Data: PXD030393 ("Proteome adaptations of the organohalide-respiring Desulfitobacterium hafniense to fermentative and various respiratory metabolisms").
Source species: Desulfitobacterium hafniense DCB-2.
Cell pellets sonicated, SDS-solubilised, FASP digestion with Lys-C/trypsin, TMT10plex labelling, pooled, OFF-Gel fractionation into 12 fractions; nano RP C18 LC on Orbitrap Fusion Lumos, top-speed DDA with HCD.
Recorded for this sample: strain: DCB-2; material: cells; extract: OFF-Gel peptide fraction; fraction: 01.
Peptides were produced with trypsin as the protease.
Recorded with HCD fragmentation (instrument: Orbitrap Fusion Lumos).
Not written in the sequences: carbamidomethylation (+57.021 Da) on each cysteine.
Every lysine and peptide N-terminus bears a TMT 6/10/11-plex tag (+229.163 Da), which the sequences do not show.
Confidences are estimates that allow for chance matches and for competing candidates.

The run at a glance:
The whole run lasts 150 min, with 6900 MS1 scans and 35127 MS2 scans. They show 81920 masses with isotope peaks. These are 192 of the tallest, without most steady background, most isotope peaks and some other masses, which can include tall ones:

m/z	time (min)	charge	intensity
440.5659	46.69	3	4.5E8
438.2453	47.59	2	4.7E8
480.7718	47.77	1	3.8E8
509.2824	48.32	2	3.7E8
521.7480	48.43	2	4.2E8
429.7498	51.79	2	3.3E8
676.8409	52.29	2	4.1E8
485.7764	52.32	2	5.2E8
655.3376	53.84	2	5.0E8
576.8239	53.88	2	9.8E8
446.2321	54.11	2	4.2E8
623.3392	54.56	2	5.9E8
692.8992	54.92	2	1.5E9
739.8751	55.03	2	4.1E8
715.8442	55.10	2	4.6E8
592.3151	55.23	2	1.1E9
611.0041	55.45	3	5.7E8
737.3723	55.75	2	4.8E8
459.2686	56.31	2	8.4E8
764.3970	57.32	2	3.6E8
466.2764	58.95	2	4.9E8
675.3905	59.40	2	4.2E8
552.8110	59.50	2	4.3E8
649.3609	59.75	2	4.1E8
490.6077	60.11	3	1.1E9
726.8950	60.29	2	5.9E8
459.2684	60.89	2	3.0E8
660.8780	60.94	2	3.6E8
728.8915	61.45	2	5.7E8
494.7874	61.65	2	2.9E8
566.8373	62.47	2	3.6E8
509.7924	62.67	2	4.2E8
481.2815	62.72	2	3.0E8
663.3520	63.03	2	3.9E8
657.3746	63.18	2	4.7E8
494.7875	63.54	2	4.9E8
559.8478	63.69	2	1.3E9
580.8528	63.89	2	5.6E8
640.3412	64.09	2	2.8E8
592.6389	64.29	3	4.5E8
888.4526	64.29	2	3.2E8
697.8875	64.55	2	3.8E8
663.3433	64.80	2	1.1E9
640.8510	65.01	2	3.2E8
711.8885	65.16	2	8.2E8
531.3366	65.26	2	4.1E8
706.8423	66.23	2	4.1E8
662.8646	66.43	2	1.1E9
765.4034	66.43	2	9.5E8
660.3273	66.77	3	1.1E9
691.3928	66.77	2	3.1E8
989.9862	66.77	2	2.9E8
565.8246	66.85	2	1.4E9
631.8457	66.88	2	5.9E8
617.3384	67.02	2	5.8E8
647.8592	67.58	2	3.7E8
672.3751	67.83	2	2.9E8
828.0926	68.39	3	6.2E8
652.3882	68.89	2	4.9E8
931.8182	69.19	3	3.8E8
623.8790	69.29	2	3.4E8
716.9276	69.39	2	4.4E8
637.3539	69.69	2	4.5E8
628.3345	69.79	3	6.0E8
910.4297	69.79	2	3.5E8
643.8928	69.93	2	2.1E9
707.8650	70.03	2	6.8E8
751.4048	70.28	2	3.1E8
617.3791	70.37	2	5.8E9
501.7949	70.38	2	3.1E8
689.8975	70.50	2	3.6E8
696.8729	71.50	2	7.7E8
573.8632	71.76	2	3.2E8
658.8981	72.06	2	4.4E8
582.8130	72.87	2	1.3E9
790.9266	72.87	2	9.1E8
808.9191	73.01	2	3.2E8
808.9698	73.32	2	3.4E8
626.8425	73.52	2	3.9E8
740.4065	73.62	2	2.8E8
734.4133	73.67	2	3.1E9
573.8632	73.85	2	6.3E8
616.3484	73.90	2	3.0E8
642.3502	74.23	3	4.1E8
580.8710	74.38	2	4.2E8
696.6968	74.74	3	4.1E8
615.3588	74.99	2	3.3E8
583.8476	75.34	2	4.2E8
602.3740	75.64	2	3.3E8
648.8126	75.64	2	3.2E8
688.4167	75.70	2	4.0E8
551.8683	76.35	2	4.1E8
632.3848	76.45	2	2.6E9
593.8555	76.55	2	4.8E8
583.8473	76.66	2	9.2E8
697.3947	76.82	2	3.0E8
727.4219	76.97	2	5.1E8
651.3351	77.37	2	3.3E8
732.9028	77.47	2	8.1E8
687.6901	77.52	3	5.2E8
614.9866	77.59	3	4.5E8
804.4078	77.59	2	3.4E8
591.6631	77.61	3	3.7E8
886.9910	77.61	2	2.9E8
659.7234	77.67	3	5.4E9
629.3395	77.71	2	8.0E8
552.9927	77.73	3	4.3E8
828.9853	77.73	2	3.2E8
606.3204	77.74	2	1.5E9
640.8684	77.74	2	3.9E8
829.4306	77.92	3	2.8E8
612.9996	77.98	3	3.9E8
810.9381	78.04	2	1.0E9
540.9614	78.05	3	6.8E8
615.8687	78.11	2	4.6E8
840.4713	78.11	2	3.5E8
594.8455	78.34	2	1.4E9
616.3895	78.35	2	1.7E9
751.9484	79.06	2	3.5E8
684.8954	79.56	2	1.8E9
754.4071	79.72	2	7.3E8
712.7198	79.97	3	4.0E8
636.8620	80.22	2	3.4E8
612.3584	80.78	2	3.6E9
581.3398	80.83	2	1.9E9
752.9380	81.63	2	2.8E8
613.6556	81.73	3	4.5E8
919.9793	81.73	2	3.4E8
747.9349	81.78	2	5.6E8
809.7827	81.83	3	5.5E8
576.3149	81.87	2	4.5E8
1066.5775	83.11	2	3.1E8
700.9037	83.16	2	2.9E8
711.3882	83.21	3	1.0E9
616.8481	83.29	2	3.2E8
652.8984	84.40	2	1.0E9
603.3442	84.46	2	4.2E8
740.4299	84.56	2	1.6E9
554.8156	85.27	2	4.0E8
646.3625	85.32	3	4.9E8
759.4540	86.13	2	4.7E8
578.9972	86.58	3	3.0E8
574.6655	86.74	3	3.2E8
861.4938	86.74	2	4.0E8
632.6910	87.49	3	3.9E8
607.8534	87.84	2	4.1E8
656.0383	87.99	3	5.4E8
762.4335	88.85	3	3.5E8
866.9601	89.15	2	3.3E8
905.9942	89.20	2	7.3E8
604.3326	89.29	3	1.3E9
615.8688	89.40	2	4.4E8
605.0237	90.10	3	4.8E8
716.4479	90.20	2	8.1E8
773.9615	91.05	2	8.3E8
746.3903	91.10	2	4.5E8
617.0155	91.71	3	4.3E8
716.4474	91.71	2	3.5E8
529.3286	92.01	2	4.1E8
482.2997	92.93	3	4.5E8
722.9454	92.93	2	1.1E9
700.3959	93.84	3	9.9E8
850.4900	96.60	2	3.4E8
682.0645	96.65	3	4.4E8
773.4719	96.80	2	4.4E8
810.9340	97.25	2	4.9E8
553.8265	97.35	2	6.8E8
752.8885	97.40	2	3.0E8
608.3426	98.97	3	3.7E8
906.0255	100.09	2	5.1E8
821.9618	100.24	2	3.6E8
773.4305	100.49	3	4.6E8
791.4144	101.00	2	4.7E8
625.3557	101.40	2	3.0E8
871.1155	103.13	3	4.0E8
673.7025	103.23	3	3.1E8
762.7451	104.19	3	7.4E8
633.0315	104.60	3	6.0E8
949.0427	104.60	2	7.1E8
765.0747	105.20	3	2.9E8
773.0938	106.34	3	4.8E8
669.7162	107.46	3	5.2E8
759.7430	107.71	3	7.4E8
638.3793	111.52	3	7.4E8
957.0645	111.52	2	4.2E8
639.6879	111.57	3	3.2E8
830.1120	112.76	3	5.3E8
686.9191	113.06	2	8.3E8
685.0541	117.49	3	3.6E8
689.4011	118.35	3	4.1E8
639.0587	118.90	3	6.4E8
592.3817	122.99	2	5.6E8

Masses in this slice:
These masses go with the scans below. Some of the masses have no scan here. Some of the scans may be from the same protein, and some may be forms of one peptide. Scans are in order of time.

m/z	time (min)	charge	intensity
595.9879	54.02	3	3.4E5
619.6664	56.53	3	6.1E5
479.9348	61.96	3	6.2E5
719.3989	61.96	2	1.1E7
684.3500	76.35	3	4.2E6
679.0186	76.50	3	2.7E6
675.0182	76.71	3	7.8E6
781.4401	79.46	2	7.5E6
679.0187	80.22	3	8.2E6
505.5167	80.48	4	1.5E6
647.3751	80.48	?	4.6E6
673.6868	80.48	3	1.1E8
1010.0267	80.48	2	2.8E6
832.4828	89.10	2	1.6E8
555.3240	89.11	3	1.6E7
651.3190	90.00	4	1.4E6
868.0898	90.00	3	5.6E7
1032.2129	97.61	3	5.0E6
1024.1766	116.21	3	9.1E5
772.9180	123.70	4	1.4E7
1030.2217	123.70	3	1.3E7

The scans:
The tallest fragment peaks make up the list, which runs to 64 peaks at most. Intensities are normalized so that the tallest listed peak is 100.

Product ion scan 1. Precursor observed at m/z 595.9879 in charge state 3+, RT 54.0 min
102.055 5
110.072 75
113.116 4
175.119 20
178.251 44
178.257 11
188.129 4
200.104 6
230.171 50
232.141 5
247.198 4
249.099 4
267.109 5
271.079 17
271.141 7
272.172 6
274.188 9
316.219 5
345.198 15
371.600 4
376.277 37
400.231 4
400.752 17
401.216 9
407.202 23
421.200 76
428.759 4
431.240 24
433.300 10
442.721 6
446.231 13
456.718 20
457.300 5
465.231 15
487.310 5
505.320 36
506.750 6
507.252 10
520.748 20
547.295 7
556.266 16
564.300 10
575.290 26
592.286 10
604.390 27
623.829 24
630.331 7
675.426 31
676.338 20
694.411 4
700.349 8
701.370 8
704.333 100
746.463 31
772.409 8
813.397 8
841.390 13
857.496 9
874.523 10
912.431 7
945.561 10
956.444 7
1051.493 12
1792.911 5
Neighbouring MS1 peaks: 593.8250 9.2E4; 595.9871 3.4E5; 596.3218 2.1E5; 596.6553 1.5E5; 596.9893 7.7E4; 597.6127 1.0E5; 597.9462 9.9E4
First choice: DTEEHAQAAVEK, 99%
Fragment matches: 376.277 [y1], 505.320 [y2], 604.390 [y3], 675.426 [y4], 746.463 [y5], 874.523 [y6], 945.561 [y7], 345.198 [b1], 575.290 [b3], 704.333 [b4], 841.390 [b5], 421.200 [b5^2+], 912.431 [b6], 456.718 [b6^2+], 520.748 [b7^2+], 556.266 [b8^2+], 487.310 [y2-H2O], 857.496 [y6-NH3], 428.759 [y6-H2O^2+], 547.295 [a3], 676.338 [a4], 813.397 [a5], 200.104 [internal AQ], 249.099 [internal EH-H2O], 267.109 [internal EH], 271.141 [internal AQA], 102.055 [immonium E], 110.072 [immonium H], 230.171 [intact tag]

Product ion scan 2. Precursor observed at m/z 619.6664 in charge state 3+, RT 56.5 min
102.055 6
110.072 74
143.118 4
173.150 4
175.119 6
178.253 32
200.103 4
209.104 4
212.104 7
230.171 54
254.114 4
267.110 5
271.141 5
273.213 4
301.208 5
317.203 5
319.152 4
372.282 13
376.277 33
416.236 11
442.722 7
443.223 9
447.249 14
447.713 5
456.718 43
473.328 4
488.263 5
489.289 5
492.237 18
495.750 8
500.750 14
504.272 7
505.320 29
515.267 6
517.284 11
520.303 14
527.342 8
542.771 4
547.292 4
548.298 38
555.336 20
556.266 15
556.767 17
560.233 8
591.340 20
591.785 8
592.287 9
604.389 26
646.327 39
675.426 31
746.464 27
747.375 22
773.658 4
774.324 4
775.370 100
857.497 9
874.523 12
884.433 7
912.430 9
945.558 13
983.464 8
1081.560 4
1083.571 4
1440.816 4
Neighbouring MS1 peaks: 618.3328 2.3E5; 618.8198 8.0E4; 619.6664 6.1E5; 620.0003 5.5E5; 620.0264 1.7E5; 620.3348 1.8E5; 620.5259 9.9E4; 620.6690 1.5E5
Against scan 1, the neutral mass is about 71.04 Da heavier. Recurring here: that scan's y1, y2, y3, y4, y5, y6 and y7. Moved by the same mass, divided by the ion's charge: scan 1's b1 to 416.236 (b2 here), b3 to 646.327 (b4 here), b4 to 775.370 (b5 here), b5 to 912.430 (b6 here), b5^2+ to 456.718 (b6^2+ here).
First choice: ADTEEHAQAAVEK, 99%
Fragment matches: 376.277 [y1], 505.320 [y2], 604.389 [y3], 675.426 [y4], 746.464 [y5], 874.523 [y6], 945.558 [y7], 301.208 [b1], 416.236 [b2], 517.284 [b3], 646.327 [b4], 775.370 [b5], 912.430 [b6], 456.718 [b6^2+], 983.464 [b7], 492.237 [b7^2+], 556.266 [b8^2+], 591.785 [b9^2+], 857.497 [y6-NH3], 447.713 [b6-H2O^2+], 273.213 [a1], 489.289 [a3], 747.375 [a5], 884.433 [a6], 200.103 [internal AQ], 209.104 [internal HA], 267.110 [internal EH], 271.141 [internal AQA], 102.055 [immonium E], 110.072 [immonium H], 230.171 [intact tag], 556.767 [b8^2+ iso1], 592.287 [b9^2+ iso1]

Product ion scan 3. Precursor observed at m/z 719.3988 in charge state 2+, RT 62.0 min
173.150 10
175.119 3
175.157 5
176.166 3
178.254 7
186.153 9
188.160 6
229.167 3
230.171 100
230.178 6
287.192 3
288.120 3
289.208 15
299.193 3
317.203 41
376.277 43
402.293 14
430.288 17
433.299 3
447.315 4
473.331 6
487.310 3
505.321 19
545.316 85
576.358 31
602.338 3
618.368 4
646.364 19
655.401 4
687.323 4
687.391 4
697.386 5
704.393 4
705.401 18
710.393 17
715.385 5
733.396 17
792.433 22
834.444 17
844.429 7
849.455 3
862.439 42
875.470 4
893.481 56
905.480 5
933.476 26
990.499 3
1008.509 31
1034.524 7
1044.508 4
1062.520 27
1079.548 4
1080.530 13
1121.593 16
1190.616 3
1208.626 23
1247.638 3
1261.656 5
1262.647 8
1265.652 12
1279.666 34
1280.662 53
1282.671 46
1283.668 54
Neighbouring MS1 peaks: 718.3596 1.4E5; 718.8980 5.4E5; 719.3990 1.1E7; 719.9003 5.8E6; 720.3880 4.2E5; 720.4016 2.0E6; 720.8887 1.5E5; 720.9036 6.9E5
First choice: SIDTSEAEK, 99%
Fragment matches: 376.277 [y1], 505.321 [y2], 576.358 [y3], 705.401 [y4], 792.433 [y5], 893.481 [y6], 1008.509 [y7], 1121.593 [y8], 317.203 [b1], 430.288 [b2], 545.316 [b3], 646.364 [b4], 733.396 [b5], 862.439 [b6], 933.476 [b7], 1062.520 [b8], 487.310 [y2-H2O], 687.391 [y4-H2O], 875.470 [y6-H2O], 990.499 [y7-H2O], 715.385 [b5-H2O], 844.429 [b6-H2O], 1044.508 [b8-H2O], 289.208 [a1], 402.293 [a2], 618.368 [a4], 834.444 [a6], 905.480 [a7], 1034.524 [a8], 710.393 [p-H2O^2+], 288.120 [internal SEA], 230.171 [intact tag]

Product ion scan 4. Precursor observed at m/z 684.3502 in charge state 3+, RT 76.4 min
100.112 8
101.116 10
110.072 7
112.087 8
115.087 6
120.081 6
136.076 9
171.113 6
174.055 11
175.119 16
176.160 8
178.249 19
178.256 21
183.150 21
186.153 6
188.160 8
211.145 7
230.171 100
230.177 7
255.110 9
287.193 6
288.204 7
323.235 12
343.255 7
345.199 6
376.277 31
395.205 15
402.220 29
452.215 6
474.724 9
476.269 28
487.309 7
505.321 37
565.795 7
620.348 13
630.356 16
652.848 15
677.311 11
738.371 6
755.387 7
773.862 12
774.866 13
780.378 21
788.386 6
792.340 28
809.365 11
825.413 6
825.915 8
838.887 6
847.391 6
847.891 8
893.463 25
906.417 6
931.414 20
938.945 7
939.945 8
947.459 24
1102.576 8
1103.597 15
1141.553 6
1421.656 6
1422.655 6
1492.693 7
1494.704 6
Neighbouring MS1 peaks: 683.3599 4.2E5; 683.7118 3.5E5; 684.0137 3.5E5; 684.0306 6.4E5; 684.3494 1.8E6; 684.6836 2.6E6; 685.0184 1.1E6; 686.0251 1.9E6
First choice: GDGW(diox)DRPILCDEK, 90%
Fragment matches: 376.277 [y1], 505.321 [y2], 620.348 [y3], 780.378 [y4], 893.463 [y5], 1103.597 [y7], 630.356 [y8^2+], 825.413 [y11^2+], 287.193 [b1], 402.220 [b2], 677.311 [b4], 792.340 [b5], 474.724 [b6^2+], 773.862 [b11^2+], 487.309 [y2-H2O], 788.386 [y10-NH3^2+], 931.414 [b6-NH3], 1141.553 [b8-NH3], 112.087 [immonium R-NH3], 230.171 [intact tag], 825.915 [y11^2+ iso1]

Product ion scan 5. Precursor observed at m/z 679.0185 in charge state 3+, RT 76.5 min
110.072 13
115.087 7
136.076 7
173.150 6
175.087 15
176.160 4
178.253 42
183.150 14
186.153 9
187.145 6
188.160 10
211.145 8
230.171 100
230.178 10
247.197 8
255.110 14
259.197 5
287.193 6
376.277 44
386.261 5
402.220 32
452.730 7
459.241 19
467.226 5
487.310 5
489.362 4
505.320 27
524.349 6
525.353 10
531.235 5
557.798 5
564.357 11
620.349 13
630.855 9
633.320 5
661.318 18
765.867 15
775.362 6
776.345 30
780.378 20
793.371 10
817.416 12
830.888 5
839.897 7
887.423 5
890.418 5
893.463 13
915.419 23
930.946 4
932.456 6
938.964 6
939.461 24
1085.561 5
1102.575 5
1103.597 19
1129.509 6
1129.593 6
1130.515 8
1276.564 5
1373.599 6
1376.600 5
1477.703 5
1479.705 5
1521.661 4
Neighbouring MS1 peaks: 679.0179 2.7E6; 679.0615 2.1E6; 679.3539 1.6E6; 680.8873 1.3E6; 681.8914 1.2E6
Against scan 4, the neutral mass is about 16.00 Da lighter. Shared peaks include that scan's b1, b2, y1, y2, y3, y4, y5 and y7. Shifted by that mass, divided by the ion's charge: that scan's b4 to 661.318, b5 to 776.345, b11^2+ to 765.867, y11^2+ to 817.416.
First choice: GDGW(ox)DRPILCDEK, 90%
Fragment matches: 376.277 [y1], 505.320 [y2], 620.349 [y3], 780.378 [y4], 893.463 [y5], 1103.597 [y7], 817.416 [y11^2+], 287.193 [b1], 402.220 [b2], 459.241 [b3], 661.318 [b4], 776.345 [b5], 765.867 [b11^2+], 487.310 [y2-H2O], 915.419 [b6-NH3], 259.197 [a1], 633.320 [a4], 531.235 [internal GW(ox)DR], 230.171 [intact tag]

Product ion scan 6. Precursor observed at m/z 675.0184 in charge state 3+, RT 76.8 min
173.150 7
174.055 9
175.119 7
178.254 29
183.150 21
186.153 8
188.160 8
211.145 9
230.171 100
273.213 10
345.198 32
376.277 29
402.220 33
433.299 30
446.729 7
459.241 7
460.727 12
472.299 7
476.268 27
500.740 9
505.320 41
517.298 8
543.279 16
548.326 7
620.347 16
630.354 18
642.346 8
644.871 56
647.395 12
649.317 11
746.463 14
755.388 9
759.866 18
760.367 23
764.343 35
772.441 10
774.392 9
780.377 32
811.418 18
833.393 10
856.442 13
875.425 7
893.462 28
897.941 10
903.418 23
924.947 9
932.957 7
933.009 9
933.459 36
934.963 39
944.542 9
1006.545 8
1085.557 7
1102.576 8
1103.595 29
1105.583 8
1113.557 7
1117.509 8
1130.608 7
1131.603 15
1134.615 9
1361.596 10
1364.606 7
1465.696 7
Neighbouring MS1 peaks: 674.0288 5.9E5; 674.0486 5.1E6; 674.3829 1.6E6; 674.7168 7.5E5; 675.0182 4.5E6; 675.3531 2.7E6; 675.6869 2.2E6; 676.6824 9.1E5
Compared with scan 5, the neutral mass is about 12.00 Da lighter. The peaks in common include that scan's b2, b3, y1, y2, y3, y4, y5 and y7. Shifted by that mass, divided by the ion's charge: scan 5's b4 to 649.317, b5 to 764.343, b11^2+ to 759.866, y11^2+ to 811.418.
First choice: GDGW(kyn)DRPILCDEK, 90%
Fragment matches: 376.277 [y1], 505.320 [y2], 620.347 [y3], 780.377 [y4], 893.462 [y5], 1006.545 [y6], 1103.595 [y7], 630.354 [y8^2+], 811.418 [y11^2+], 402.220 [b2], 459.241 [b3], 649.317 [b4], 764.343 [b5], 460.727 [b6^2+], 759.866 [b11^2+], 774.392 [y10-NH3^2+], 903.418 [b6-NH3], 500.740 [b7-NH3^2+], 1113.557 [b8-NH3], 230.171 [intact tag], 760.367 [b11^2+ iso1]

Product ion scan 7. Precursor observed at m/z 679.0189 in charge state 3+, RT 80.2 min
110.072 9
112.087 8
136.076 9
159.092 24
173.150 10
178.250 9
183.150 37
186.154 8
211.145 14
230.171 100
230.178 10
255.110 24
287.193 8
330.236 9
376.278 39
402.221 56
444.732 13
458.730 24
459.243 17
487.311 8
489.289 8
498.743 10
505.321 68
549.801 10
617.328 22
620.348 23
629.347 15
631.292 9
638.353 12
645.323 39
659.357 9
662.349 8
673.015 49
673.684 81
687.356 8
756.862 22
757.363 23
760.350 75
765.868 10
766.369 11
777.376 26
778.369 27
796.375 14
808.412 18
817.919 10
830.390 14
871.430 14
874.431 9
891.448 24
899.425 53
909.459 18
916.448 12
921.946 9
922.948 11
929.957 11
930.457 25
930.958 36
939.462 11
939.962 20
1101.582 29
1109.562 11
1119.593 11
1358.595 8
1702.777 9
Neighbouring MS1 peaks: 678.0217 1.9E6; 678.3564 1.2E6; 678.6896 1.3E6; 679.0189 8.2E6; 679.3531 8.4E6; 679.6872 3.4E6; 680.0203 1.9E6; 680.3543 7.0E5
First choice: no reliable match

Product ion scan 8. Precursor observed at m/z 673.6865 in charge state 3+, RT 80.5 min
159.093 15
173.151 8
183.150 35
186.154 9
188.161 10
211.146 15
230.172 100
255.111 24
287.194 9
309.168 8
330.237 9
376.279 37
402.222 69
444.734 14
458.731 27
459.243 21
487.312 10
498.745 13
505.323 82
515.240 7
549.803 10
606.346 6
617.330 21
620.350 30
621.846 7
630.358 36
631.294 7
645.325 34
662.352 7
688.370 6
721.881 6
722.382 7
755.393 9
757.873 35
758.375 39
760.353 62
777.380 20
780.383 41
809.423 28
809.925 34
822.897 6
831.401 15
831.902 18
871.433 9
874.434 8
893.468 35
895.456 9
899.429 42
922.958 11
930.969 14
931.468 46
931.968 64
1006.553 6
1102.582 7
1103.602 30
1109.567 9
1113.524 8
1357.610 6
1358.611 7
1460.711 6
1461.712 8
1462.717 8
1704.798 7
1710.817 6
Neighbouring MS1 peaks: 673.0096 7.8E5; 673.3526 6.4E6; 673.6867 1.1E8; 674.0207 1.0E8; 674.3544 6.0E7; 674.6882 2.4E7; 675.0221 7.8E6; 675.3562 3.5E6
Relative to scan 6, the neutral mass is about 4.00 Da lighter. Recurring here: scan 6's y1, y2, y3, y4, y5, y6, y7 and y8^2+. Shifted by that mass, divided by the ion's charge: scan 6's b4 to 645.325, b5 to 760.353, b6^2+ to 458.731, b11^2+ to 757.873, y11^2+ to 809.423.
First choice: GDGWDRPILCDEK, 99%
Fragment matches: 376.279 [y1], 505.323 [y2], 620.350 [y3], 780.383 [y4], 893.468 [y5], 1006.553 [y6], 1103.602 [y7], 630.358 [y8^2+], 809.423 [y11^2+], 287.194 [b1], 402.222 [b2], 459.243 [b3], 645.325 [b4], 760.353 [b5], 458.731 [b6^2+], 757.873 [b11^2+], 487.312 [y2-H2O], 621.846 [y8-NH3^2+], 899.429 [b6-NH3], 498.745 [b7-NH3^2+], 1109.567 [b8-NH3], 617.330 [a4], 183.150 [internal PI-CO], 211.146 [internal PI], 515.240 [internal GWDR], 159.093 [immonium W], 230.172 [intact tag], 758.375 [b11^2+ iso1], 809.925 [y11^2+ iso1]

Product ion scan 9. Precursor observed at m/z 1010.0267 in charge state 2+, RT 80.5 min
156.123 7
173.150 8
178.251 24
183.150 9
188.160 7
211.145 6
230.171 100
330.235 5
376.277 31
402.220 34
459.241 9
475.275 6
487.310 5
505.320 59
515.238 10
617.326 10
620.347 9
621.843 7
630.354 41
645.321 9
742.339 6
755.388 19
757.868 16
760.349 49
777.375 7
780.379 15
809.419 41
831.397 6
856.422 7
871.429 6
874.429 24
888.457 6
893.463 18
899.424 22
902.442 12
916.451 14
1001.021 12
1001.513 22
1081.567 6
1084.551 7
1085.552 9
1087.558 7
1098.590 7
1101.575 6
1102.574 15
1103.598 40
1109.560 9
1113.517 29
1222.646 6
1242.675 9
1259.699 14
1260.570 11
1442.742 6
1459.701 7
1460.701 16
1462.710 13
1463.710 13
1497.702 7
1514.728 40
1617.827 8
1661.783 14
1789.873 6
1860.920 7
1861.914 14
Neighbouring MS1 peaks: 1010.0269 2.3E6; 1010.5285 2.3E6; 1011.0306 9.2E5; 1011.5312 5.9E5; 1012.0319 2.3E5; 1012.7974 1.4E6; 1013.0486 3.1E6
The same neutral mass as scan 8, at another charge and at about the same time. Shared peaks include scan 8's y1, y2, y3, y4, y5, y7, y8^2+ and y11^2+.
First choice: GDGWDRPILCDEK, 99%
Fragment matches: 376.277 [y1], 505.320 [y2], 620.347 [y3], 780.379 [y4], 893.463 [y5], 1103.598 [y7], 1259.699 [y8], 630.354 [y8^2+], 1617.827 [y11], 809.419 [y11^2+], 402.220 [b2], 459.241 [b3], 645.321 [b4], 760.349 [b5], 916.451 [b6], 1514.728 [b11], 757.868 [b11^2+], 487.310 [y2-H2O], 1242.675 [y8-NH3], 621.843 [y8-NH3^2+], 742.339 [b5-H2O], 899.424 [b6-NH3], 1109.560 [b8-NH3], 1222.646 [b9-NH3], 1497.702 [b11-NH3], 617.326 [a4], 888.457 [a6], 1001.021 [p-H2O^2+], 1001.513 [p-NH3^2+], 183.150 [internal PI-CO], 211.145 [internal PI], 515.238 [internal GWDR], 230.171 [intact tag]

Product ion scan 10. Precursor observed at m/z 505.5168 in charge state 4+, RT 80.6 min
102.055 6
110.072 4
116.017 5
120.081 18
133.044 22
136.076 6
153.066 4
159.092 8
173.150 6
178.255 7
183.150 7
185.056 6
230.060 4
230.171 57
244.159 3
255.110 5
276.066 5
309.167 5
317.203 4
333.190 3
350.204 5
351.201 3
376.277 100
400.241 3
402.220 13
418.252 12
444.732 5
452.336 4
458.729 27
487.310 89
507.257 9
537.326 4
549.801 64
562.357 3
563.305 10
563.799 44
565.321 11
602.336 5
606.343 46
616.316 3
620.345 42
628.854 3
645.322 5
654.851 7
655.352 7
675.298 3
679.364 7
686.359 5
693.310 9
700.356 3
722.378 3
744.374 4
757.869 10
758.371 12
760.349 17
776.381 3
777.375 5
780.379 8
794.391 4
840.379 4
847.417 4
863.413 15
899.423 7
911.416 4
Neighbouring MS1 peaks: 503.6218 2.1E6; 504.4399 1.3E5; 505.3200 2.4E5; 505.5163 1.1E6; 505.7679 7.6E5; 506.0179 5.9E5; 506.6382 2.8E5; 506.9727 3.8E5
Same neutral mass as scan 8, in a different charge state and at about the same time. Recurring here: scan 8's b2, b4, b5, b6^2+, b11^2+, y1, y3 and y4.
First choice: GDGWDRPILCDEK, 99%
Fragment matches: 376.277 [y1], 620.345 [y3], 780.379 [y4], 402.220 [b2], 645.322 [b4], 760.349 [b5], 458.729 [b6^2+], 507.257 [b7^2+], 563.799 [b8^2+], 700.356 [b10^2+], 757.869 [b11^2+], 487.310 [y2-H2O], 244.159 [y2-H2O^2+], 602.336 [y3-H2O], 899.423 [b6-NH3], 276.066 [internal CD], 102.055 [immonium E], 133.044 [immonium C(cam)], 159.092 [immonium W], 230.171 [intact tag], 758.371 [b11^2+ iso1]

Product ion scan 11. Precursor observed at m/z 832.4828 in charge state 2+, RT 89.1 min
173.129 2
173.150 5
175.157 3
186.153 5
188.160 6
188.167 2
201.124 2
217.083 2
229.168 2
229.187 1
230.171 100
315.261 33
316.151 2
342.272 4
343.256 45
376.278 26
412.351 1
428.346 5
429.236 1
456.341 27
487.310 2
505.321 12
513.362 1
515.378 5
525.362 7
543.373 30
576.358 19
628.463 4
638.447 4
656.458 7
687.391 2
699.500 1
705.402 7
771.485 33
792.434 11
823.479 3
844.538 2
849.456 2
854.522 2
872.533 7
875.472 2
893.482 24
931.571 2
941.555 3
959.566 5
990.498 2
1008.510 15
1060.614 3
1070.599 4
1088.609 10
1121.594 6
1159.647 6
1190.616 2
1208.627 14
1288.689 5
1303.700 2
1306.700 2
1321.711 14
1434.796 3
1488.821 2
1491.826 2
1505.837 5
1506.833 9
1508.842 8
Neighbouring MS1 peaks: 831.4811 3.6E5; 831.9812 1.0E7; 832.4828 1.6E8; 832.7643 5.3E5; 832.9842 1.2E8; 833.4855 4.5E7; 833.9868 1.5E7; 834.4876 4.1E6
Against scan 3, this peptide measures about 226.17 Da heavier. Shared peaks include scan 3's y1, y2, y3, y4, y5, y6, y7 and y8. Shifted by that mass: scan 3's b1 to 543.373 (b3 here), b2 to 656.458 (b4 here), b3 to 771.485 (b5 here), b4 to 872.533 (b6 here), b5 to 959.566 (b7 here).
First choice: ILSIDTSEAEK, 99%
Fragment matches: 376.278 [y1], 505.321 [y2], 576.358 [y3], 705.402 [y4], 792.434 [y5], 893.482 [y6], 1008.510 [y7], 1121.594 [y8], 1208.627 [y9], 1321.711 [y10], 343.256 [b1], 456.341 [b2], 543.373 [b3], 656.458 [b4], 771.485 [b5], 872.533 [b6], 959.566 [b7], 1088.609 [b8], 1159.647 [b9], 1288.689 [b10], 487.310 [y2-H2O], 687.391 [y4-H2O], 875.472 [y6-H2O], 990.498 [y7-H2O], 1190.616 [y9-H2O], 1303.700 [y10-H2O], 525.362 [b3-H2O], 638.447 [b4-H2O], 854.522 [b6-H2O], 941.555 [b7-H2O], 1070.599 [b8-H2O], 315.261 [a1], 428.346 [a2], 515.378 [a3], 628.463 [a4], 844.538 [a6], 931.571 [a7], 1060.614 [a8], 823.479 [p-H2O^2+], 173.129 [internal LS-CO], 201.124 [internal LS], 217.083 [internal DT], 316.151 [internal SID], 429.236 [internal LSID], 230.171 [intact tag]

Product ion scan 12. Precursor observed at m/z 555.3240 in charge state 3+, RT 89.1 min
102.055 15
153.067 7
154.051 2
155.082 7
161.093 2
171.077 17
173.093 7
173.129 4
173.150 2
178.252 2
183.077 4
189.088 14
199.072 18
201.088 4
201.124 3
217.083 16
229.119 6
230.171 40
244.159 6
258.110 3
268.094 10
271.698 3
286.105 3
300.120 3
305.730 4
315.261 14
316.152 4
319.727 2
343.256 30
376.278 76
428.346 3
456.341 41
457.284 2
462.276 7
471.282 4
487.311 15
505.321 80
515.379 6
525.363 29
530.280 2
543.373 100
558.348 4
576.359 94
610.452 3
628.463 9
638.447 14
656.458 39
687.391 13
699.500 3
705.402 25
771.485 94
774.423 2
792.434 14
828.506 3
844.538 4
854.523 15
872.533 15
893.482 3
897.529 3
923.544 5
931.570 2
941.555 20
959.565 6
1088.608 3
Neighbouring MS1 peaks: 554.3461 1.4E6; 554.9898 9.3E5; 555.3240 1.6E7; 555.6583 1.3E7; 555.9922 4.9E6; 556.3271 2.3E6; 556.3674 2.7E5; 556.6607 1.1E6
Same neutral mass as scan 11, in a different charge state and at about the same time. Recurring here: scan 11's b7, b8, y1, y2, y3, y4, y5 and y6.
First choice: ILSIDTSEAEK, 99%
Fragment matches: 376.278 [y1], 505.321 [y2], 576.359 [y3], 705.402 [y4], 792.434 [y5], 893.482 [y6], 343.256 [b1], 456.341 [b2], 543.373 [b3], 656.458 [b4], 771.485 [b5], 872.533 [b6], 959.565 [b7], 1088.608 [b8], 487.311 [y2-H2O], 244.159 [y2-H2O^2+], 558.348 [y3-H2O], 687.391 [y4-H2O], 774.423 [y5-H2O], 525.363 [b3-H2O], 638.447 [b4-H2O], 854.523 [b6-H2O], 941.555 [b7-H2O], 315.261 [a1], 428.346 [a2], 515.379 [a3], 628.463 [a4], 844.538 [a6], 931.570 [a7], 161.093 [internal TS-CO], 171.077 [internal TS-H2O], 173.093 [internal EA-CO], 173.129 [internal LS-CO], 183.077 [internal EA-H2O], 189.088 [internal TS], 199.072 [internal DT-H2O], 201.088 [internal EA], 201.124 [internal LS], 217.083 [internal DT], 229.119 [internal ID], 316.152 [internal SID], 102.055 [immonium E], 230.171 [intact tag]

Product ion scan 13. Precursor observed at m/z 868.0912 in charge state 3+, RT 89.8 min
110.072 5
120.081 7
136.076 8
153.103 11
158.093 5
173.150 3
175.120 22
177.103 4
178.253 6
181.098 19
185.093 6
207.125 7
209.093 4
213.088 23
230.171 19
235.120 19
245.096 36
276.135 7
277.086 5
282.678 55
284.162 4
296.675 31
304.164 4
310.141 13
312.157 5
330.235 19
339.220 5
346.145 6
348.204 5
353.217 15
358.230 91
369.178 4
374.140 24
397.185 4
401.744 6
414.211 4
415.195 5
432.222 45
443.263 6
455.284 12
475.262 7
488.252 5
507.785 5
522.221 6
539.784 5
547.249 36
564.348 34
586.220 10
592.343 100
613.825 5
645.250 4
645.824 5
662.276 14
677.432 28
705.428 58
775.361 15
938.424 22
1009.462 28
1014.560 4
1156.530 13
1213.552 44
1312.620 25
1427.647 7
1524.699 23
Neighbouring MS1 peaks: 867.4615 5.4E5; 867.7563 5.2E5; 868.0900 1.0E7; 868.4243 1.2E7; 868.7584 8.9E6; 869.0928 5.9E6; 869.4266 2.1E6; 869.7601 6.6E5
First choice: QPHLPM(ox)EPDVGFAYIDDQER, 99%
Fragment matches: 175.120 [y1], 304.164 [y2], 432.222 [y3], 547.249 [y4], 662.276 [y5], 775.361 [y6], 938.424 [y7], 1009.462 [y8], 1156.530 [y9], 1213.552 [y10], 1312.620 [y11], 1427.647 [y12], 1524.699 [y13], 358.230 [b1], 455.284 [b2], 592.343 [b3], 296.675 [b3^2+], 705.428 [b4], 353.217 [b4^2+], 401.744 [b5^2+], 475.262 [b6^2+], 539.784 [b7^2+], 645.824 [b9^2+], 158.093 [y1-NH3], 414.211 [y3-H2O], 415.195 [y3-NH3], 645.250 [y5-NH3], 1014.560 [b7-CH4SO], 330.235 [a1], 564.348 [a3], 677.432 [a4], 185.093 [internal PD-CO], 207.125 [internal PH-CO], 213.088 [internal PD], 235.120 [internal PH], 245.096 [internal PM(ox)], 276.135 [internal GFA], 277.086 [internal M(ox)E], 312.157 [internal PDV], 348.204 [internal PHL], 369.178 [internal PDVG], 374.140 [internal PM(ox)E], 586.220 [internal PM(ox)EPD], 110.072 [immonium H], 120.081 [immonium F], 136.076 [immonium Y], 230.171 [intact tag]

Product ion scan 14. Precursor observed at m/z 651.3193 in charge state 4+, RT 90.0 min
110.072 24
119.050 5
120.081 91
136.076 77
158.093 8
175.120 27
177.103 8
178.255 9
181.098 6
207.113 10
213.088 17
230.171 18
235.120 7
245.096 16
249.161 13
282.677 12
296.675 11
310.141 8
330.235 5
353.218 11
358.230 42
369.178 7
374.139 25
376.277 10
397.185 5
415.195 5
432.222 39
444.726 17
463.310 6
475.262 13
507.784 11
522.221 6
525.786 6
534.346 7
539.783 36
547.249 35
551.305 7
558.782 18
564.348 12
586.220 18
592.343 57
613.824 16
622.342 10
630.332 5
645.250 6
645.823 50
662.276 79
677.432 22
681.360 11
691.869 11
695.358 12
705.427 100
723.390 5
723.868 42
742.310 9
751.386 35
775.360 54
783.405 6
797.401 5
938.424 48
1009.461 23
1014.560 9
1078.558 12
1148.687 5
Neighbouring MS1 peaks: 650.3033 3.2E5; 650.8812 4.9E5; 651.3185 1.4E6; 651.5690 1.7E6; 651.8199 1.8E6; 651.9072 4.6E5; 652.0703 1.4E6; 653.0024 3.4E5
Same neutral mass as scan 13, in a different charge state and at about the same time. Recurring here: that scan's b9^2+, y1, y3, y4, y5, y6, y7 and y8.
First choice: QPHLPM(ox)EPDVGFAYIDDQER, 99%
Fragment matches: 175.120 [y1], 432.222 [y3], 547.249 [y4], 662.276 [y5], 775.360 [y6], 938.424 [y7], 1009.461 [y8], 358.230 [b1], 592.343 [b3], 296.675 [b3^2+], 705.427 [b4], 353.218 [b4^2+], 475.262 [b6^2+], 1078.558 [b7], 539.783 [b7^2+], 645.823 [b9^2+], 695.358 [b10^2+], 723.868 [b11^2+], 797.401 [b12^2+], 158.093 [y1-NH3], 415.195 [y3-NH3], 645.250 [y5-NH3], 1014.560 [b7-CH4SO], 330.235 [a1], 564.348 [a3], 677.432 [a4], 213.088 [internal PD], 235.120 [internal PH], 245.096 [internal PM(ox)], 369.178 [internal PDVG], 374.139 [internal PM(ox)E], 586.220 [internal PM(ox)EPD], 110.072 [immonium H], 120.081 [immonium F], 136.076 [immonium Y], 230.171 [intact tag]

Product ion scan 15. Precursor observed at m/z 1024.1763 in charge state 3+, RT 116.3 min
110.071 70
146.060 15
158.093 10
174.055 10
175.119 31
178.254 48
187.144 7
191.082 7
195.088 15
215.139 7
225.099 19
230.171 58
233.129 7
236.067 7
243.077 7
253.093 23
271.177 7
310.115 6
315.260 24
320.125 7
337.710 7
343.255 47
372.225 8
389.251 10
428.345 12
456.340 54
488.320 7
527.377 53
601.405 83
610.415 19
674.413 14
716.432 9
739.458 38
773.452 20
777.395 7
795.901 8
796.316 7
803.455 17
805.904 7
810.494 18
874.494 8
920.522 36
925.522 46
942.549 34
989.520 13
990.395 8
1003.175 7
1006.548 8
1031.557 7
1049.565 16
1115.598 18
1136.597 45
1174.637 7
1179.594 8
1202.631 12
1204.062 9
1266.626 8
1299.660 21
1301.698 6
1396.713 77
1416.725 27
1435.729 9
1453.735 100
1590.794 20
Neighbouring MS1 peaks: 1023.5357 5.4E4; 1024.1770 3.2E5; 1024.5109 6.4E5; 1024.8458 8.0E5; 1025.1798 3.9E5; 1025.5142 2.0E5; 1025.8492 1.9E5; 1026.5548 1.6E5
First choice: LLAM(ox)EADW(kyn)SVDHGPYSEFGDLVTLR, 90%
Fragment matches: 175.119 [y1], 389.251 [y3], 488.320 [y4], 601.405 [y5], 716.432 [y6], 773.452 [y7], 920.522 [y8], 1049.565 [y9], 1136.597 [y10], 1299.660 [y11], 1396.713 [y12], 1453.735 [y13], 1590.794 [y14], 795.901 [y14^2+], 343.255 [b1], 456.340 [b2], 527.377 [b3], 674.413 [b4], 803.455 [b5], 874.494 [b6], 989.520 [b7], 1179.594 [b8], 1266.626 [b9], 158.093 [y1-NH3], 271.177 [y2-NH3], 372.225 [y3-NH3], 1031.557 [y9-H2O], 1435.729 [y13-H2O], 610.415 [b4-CH4SO], 739.458 [b5-CH4SO], 810.494 [b6-CH4SO], 925.522 [b7-CH4SO], 1115.598 [b8-CH4SO], 1202.631 [b9-CH4SO], 1301.698 [b10-CH4SO], 1416.725 [b11-CH4SO], 315.260 [a1], 428.345 [a2], 187.144 [internal TL-CO], 195.088 [internal HG], 215.139 [internal TL], 225.099 [internal DH-CO], 253.093 [internal DH], 310.115 [internal DHG], 320.125 [internal FGD], 110.071 [immonium H], 230.171 [intact tag]

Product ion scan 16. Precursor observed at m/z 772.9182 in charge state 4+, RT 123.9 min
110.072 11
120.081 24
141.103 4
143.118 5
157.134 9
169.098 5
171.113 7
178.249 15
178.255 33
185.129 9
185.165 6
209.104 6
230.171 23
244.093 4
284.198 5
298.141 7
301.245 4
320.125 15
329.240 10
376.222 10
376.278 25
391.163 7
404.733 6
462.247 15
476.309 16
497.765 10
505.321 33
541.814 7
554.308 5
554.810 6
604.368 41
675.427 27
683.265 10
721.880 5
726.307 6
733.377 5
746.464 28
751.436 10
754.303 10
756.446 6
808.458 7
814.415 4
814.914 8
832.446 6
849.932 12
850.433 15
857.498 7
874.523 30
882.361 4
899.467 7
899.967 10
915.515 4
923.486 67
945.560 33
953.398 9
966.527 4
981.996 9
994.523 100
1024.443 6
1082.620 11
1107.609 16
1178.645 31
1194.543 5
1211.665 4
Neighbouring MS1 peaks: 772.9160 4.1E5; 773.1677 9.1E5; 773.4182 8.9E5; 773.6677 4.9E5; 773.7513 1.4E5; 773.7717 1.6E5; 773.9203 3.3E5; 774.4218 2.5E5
Relative to scan 2, the neutral mass is about 1231.67 Da heavier. The peaks in common include that scan's y1, y2, y4, y5, y6 and y7.
First choice: VFQFGDAIAIVAADTEEHAQAAVEK, 99%
Fragment matches: 376.278 [y1], 505.321 [y2], 675.427 [y4], 746.464 [y5], 874.523 [y6], 945.560 [y7], 1082.620 [y8], 541.814 [y8^2+], 1211.665 [y9], 814.415 [y13^2+], 849.932 [y14^2+], 899.467 [y15^2+], 329.240 [b1], 476.309 [b2], 604.368 [b3], 751.436 [b4], 808.458 [b5], 923.486 [b6], 994.523 [b7], 1107.609 [b8], 1178.645 [b9], 857.498 [y6-NH3], 301.245 [a1], 966.527 [a7], 143.118 [internal VA-CO], 157.134 [internal AI-CO], 171.113 [internal VA], 185.129 [internal AI], 209.104 [internal HA], 244.093 [internal GDA], 284.198 [internal AIV], 320.125 [internal FGD], 391.163 [internal FGDA], 110.072 [immonium H], 120.081 [immonium F], 230.171 [intact tag], 814.914 [y13^2+ iso1], 850.433 [y14^2+ iso1], 899.967 [y15^2+ iso1]

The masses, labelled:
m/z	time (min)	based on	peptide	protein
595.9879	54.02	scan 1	DTEEHAQAAVEK	Aldehyde oxidase and xanthine dehydrogenase molybdopterin binding (B8G1B6)
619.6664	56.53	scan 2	ADTEEHAQAAVEK	Aldehyde oxidase and xanthine dehydrogenase molybdopterin binding (B8G1B6)
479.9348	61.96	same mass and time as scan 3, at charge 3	SIDTSEAEK	Aldehyde oxidase and xanthine dehydrogenase molybdopterin binding (B8G1B6)
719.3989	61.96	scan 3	SIDTSEAEK	Aldehyde oxidase and xanthine dehydrogenase molybdopterin binding (B8G1B6)
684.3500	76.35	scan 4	GDGW(diox)DRPILCDEK	Aldehyde oxidase and xanthine dehydrogenase molybdopterin binding (B8G1B6)
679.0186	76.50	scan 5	GDGW(ox)DRPILCDEK	Aldehyde oxidase and xanthine dehydrogenase molybdopterin binding (B8G1B6)
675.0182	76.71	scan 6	GDGW(kyn)DRPILCDEK	Aldehyde oxidase and xanthine dehydrogenase molybdopterin binding (B8G1B6)
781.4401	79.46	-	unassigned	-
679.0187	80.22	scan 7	unassigned	-
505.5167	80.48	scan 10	GDGWDRPILCDEK	Aldehyde oxidase and xanthine dehydrogenase molybdopterin binding (B8G1B6)
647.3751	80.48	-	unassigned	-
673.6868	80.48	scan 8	GDGWDRPILCDEK	Aldehyde oxidase and xanthine dehydrogenase molybdopterin binding (B8G1B6)
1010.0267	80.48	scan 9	GDGWDRPILCDEK	Aldehyde oxidase and xanthine dehydrogenase molybdopterin binding (B8G1B6)
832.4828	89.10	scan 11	ILSIDTSEAEK	Aldehyde oxidase and xanthine dehydrogenase molybdopterin binding (B8G1B6)
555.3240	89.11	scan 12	ILSIDTSEAEK	Aldehyde oxidase and xanthine dehydrogenase molybdopterin binding (B8G1B6)
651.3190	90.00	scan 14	QPHLPM(ox)EPDVGFAYIDDQER	Aldehyde oxidase and xanthine dehydrogenase molybdopterin binding (B8G1B6)
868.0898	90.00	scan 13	QPHLPM(ox)EPDVGFAYIDDQER	Aldehyde oxidase and xanthine dehydrogenase molybdopterin binding (B8G1B6)
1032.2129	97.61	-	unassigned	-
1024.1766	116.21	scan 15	LLAM(ox)EADW(kyn)SVDHGPYSEFGDLVTLR	Aldehyde oxidase and xanthine dehydrogenase molybdopterin binding (B8G1B6)
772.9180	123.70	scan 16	VFQFGDAIAIVAADTEEHAQAAVEK	Aldehyde oxidase and xanthine dehydrogenase molybdopterin binding (B8G1B6)
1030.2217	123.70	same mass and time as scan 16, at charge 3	VFQFGDAIAIVAADTEEHAQAAVEK	Aldehyde oxidase and xanthine dehydrogenase molybdopterin binding (B8G1B6)

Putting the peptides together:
- Scans 1, 2, 3, 4, 5, 6, 8, 9, 10, 11, 12, 13, 14, 15 and 16: 8 peptides of Aldehyde oxidase and xanthine dehydrogenase molybdopterin binding (Dhaf_3146, B8G1B6). These scans cover residues 222-232, 262-299, 364-383 and 478-502 of its 910 residues.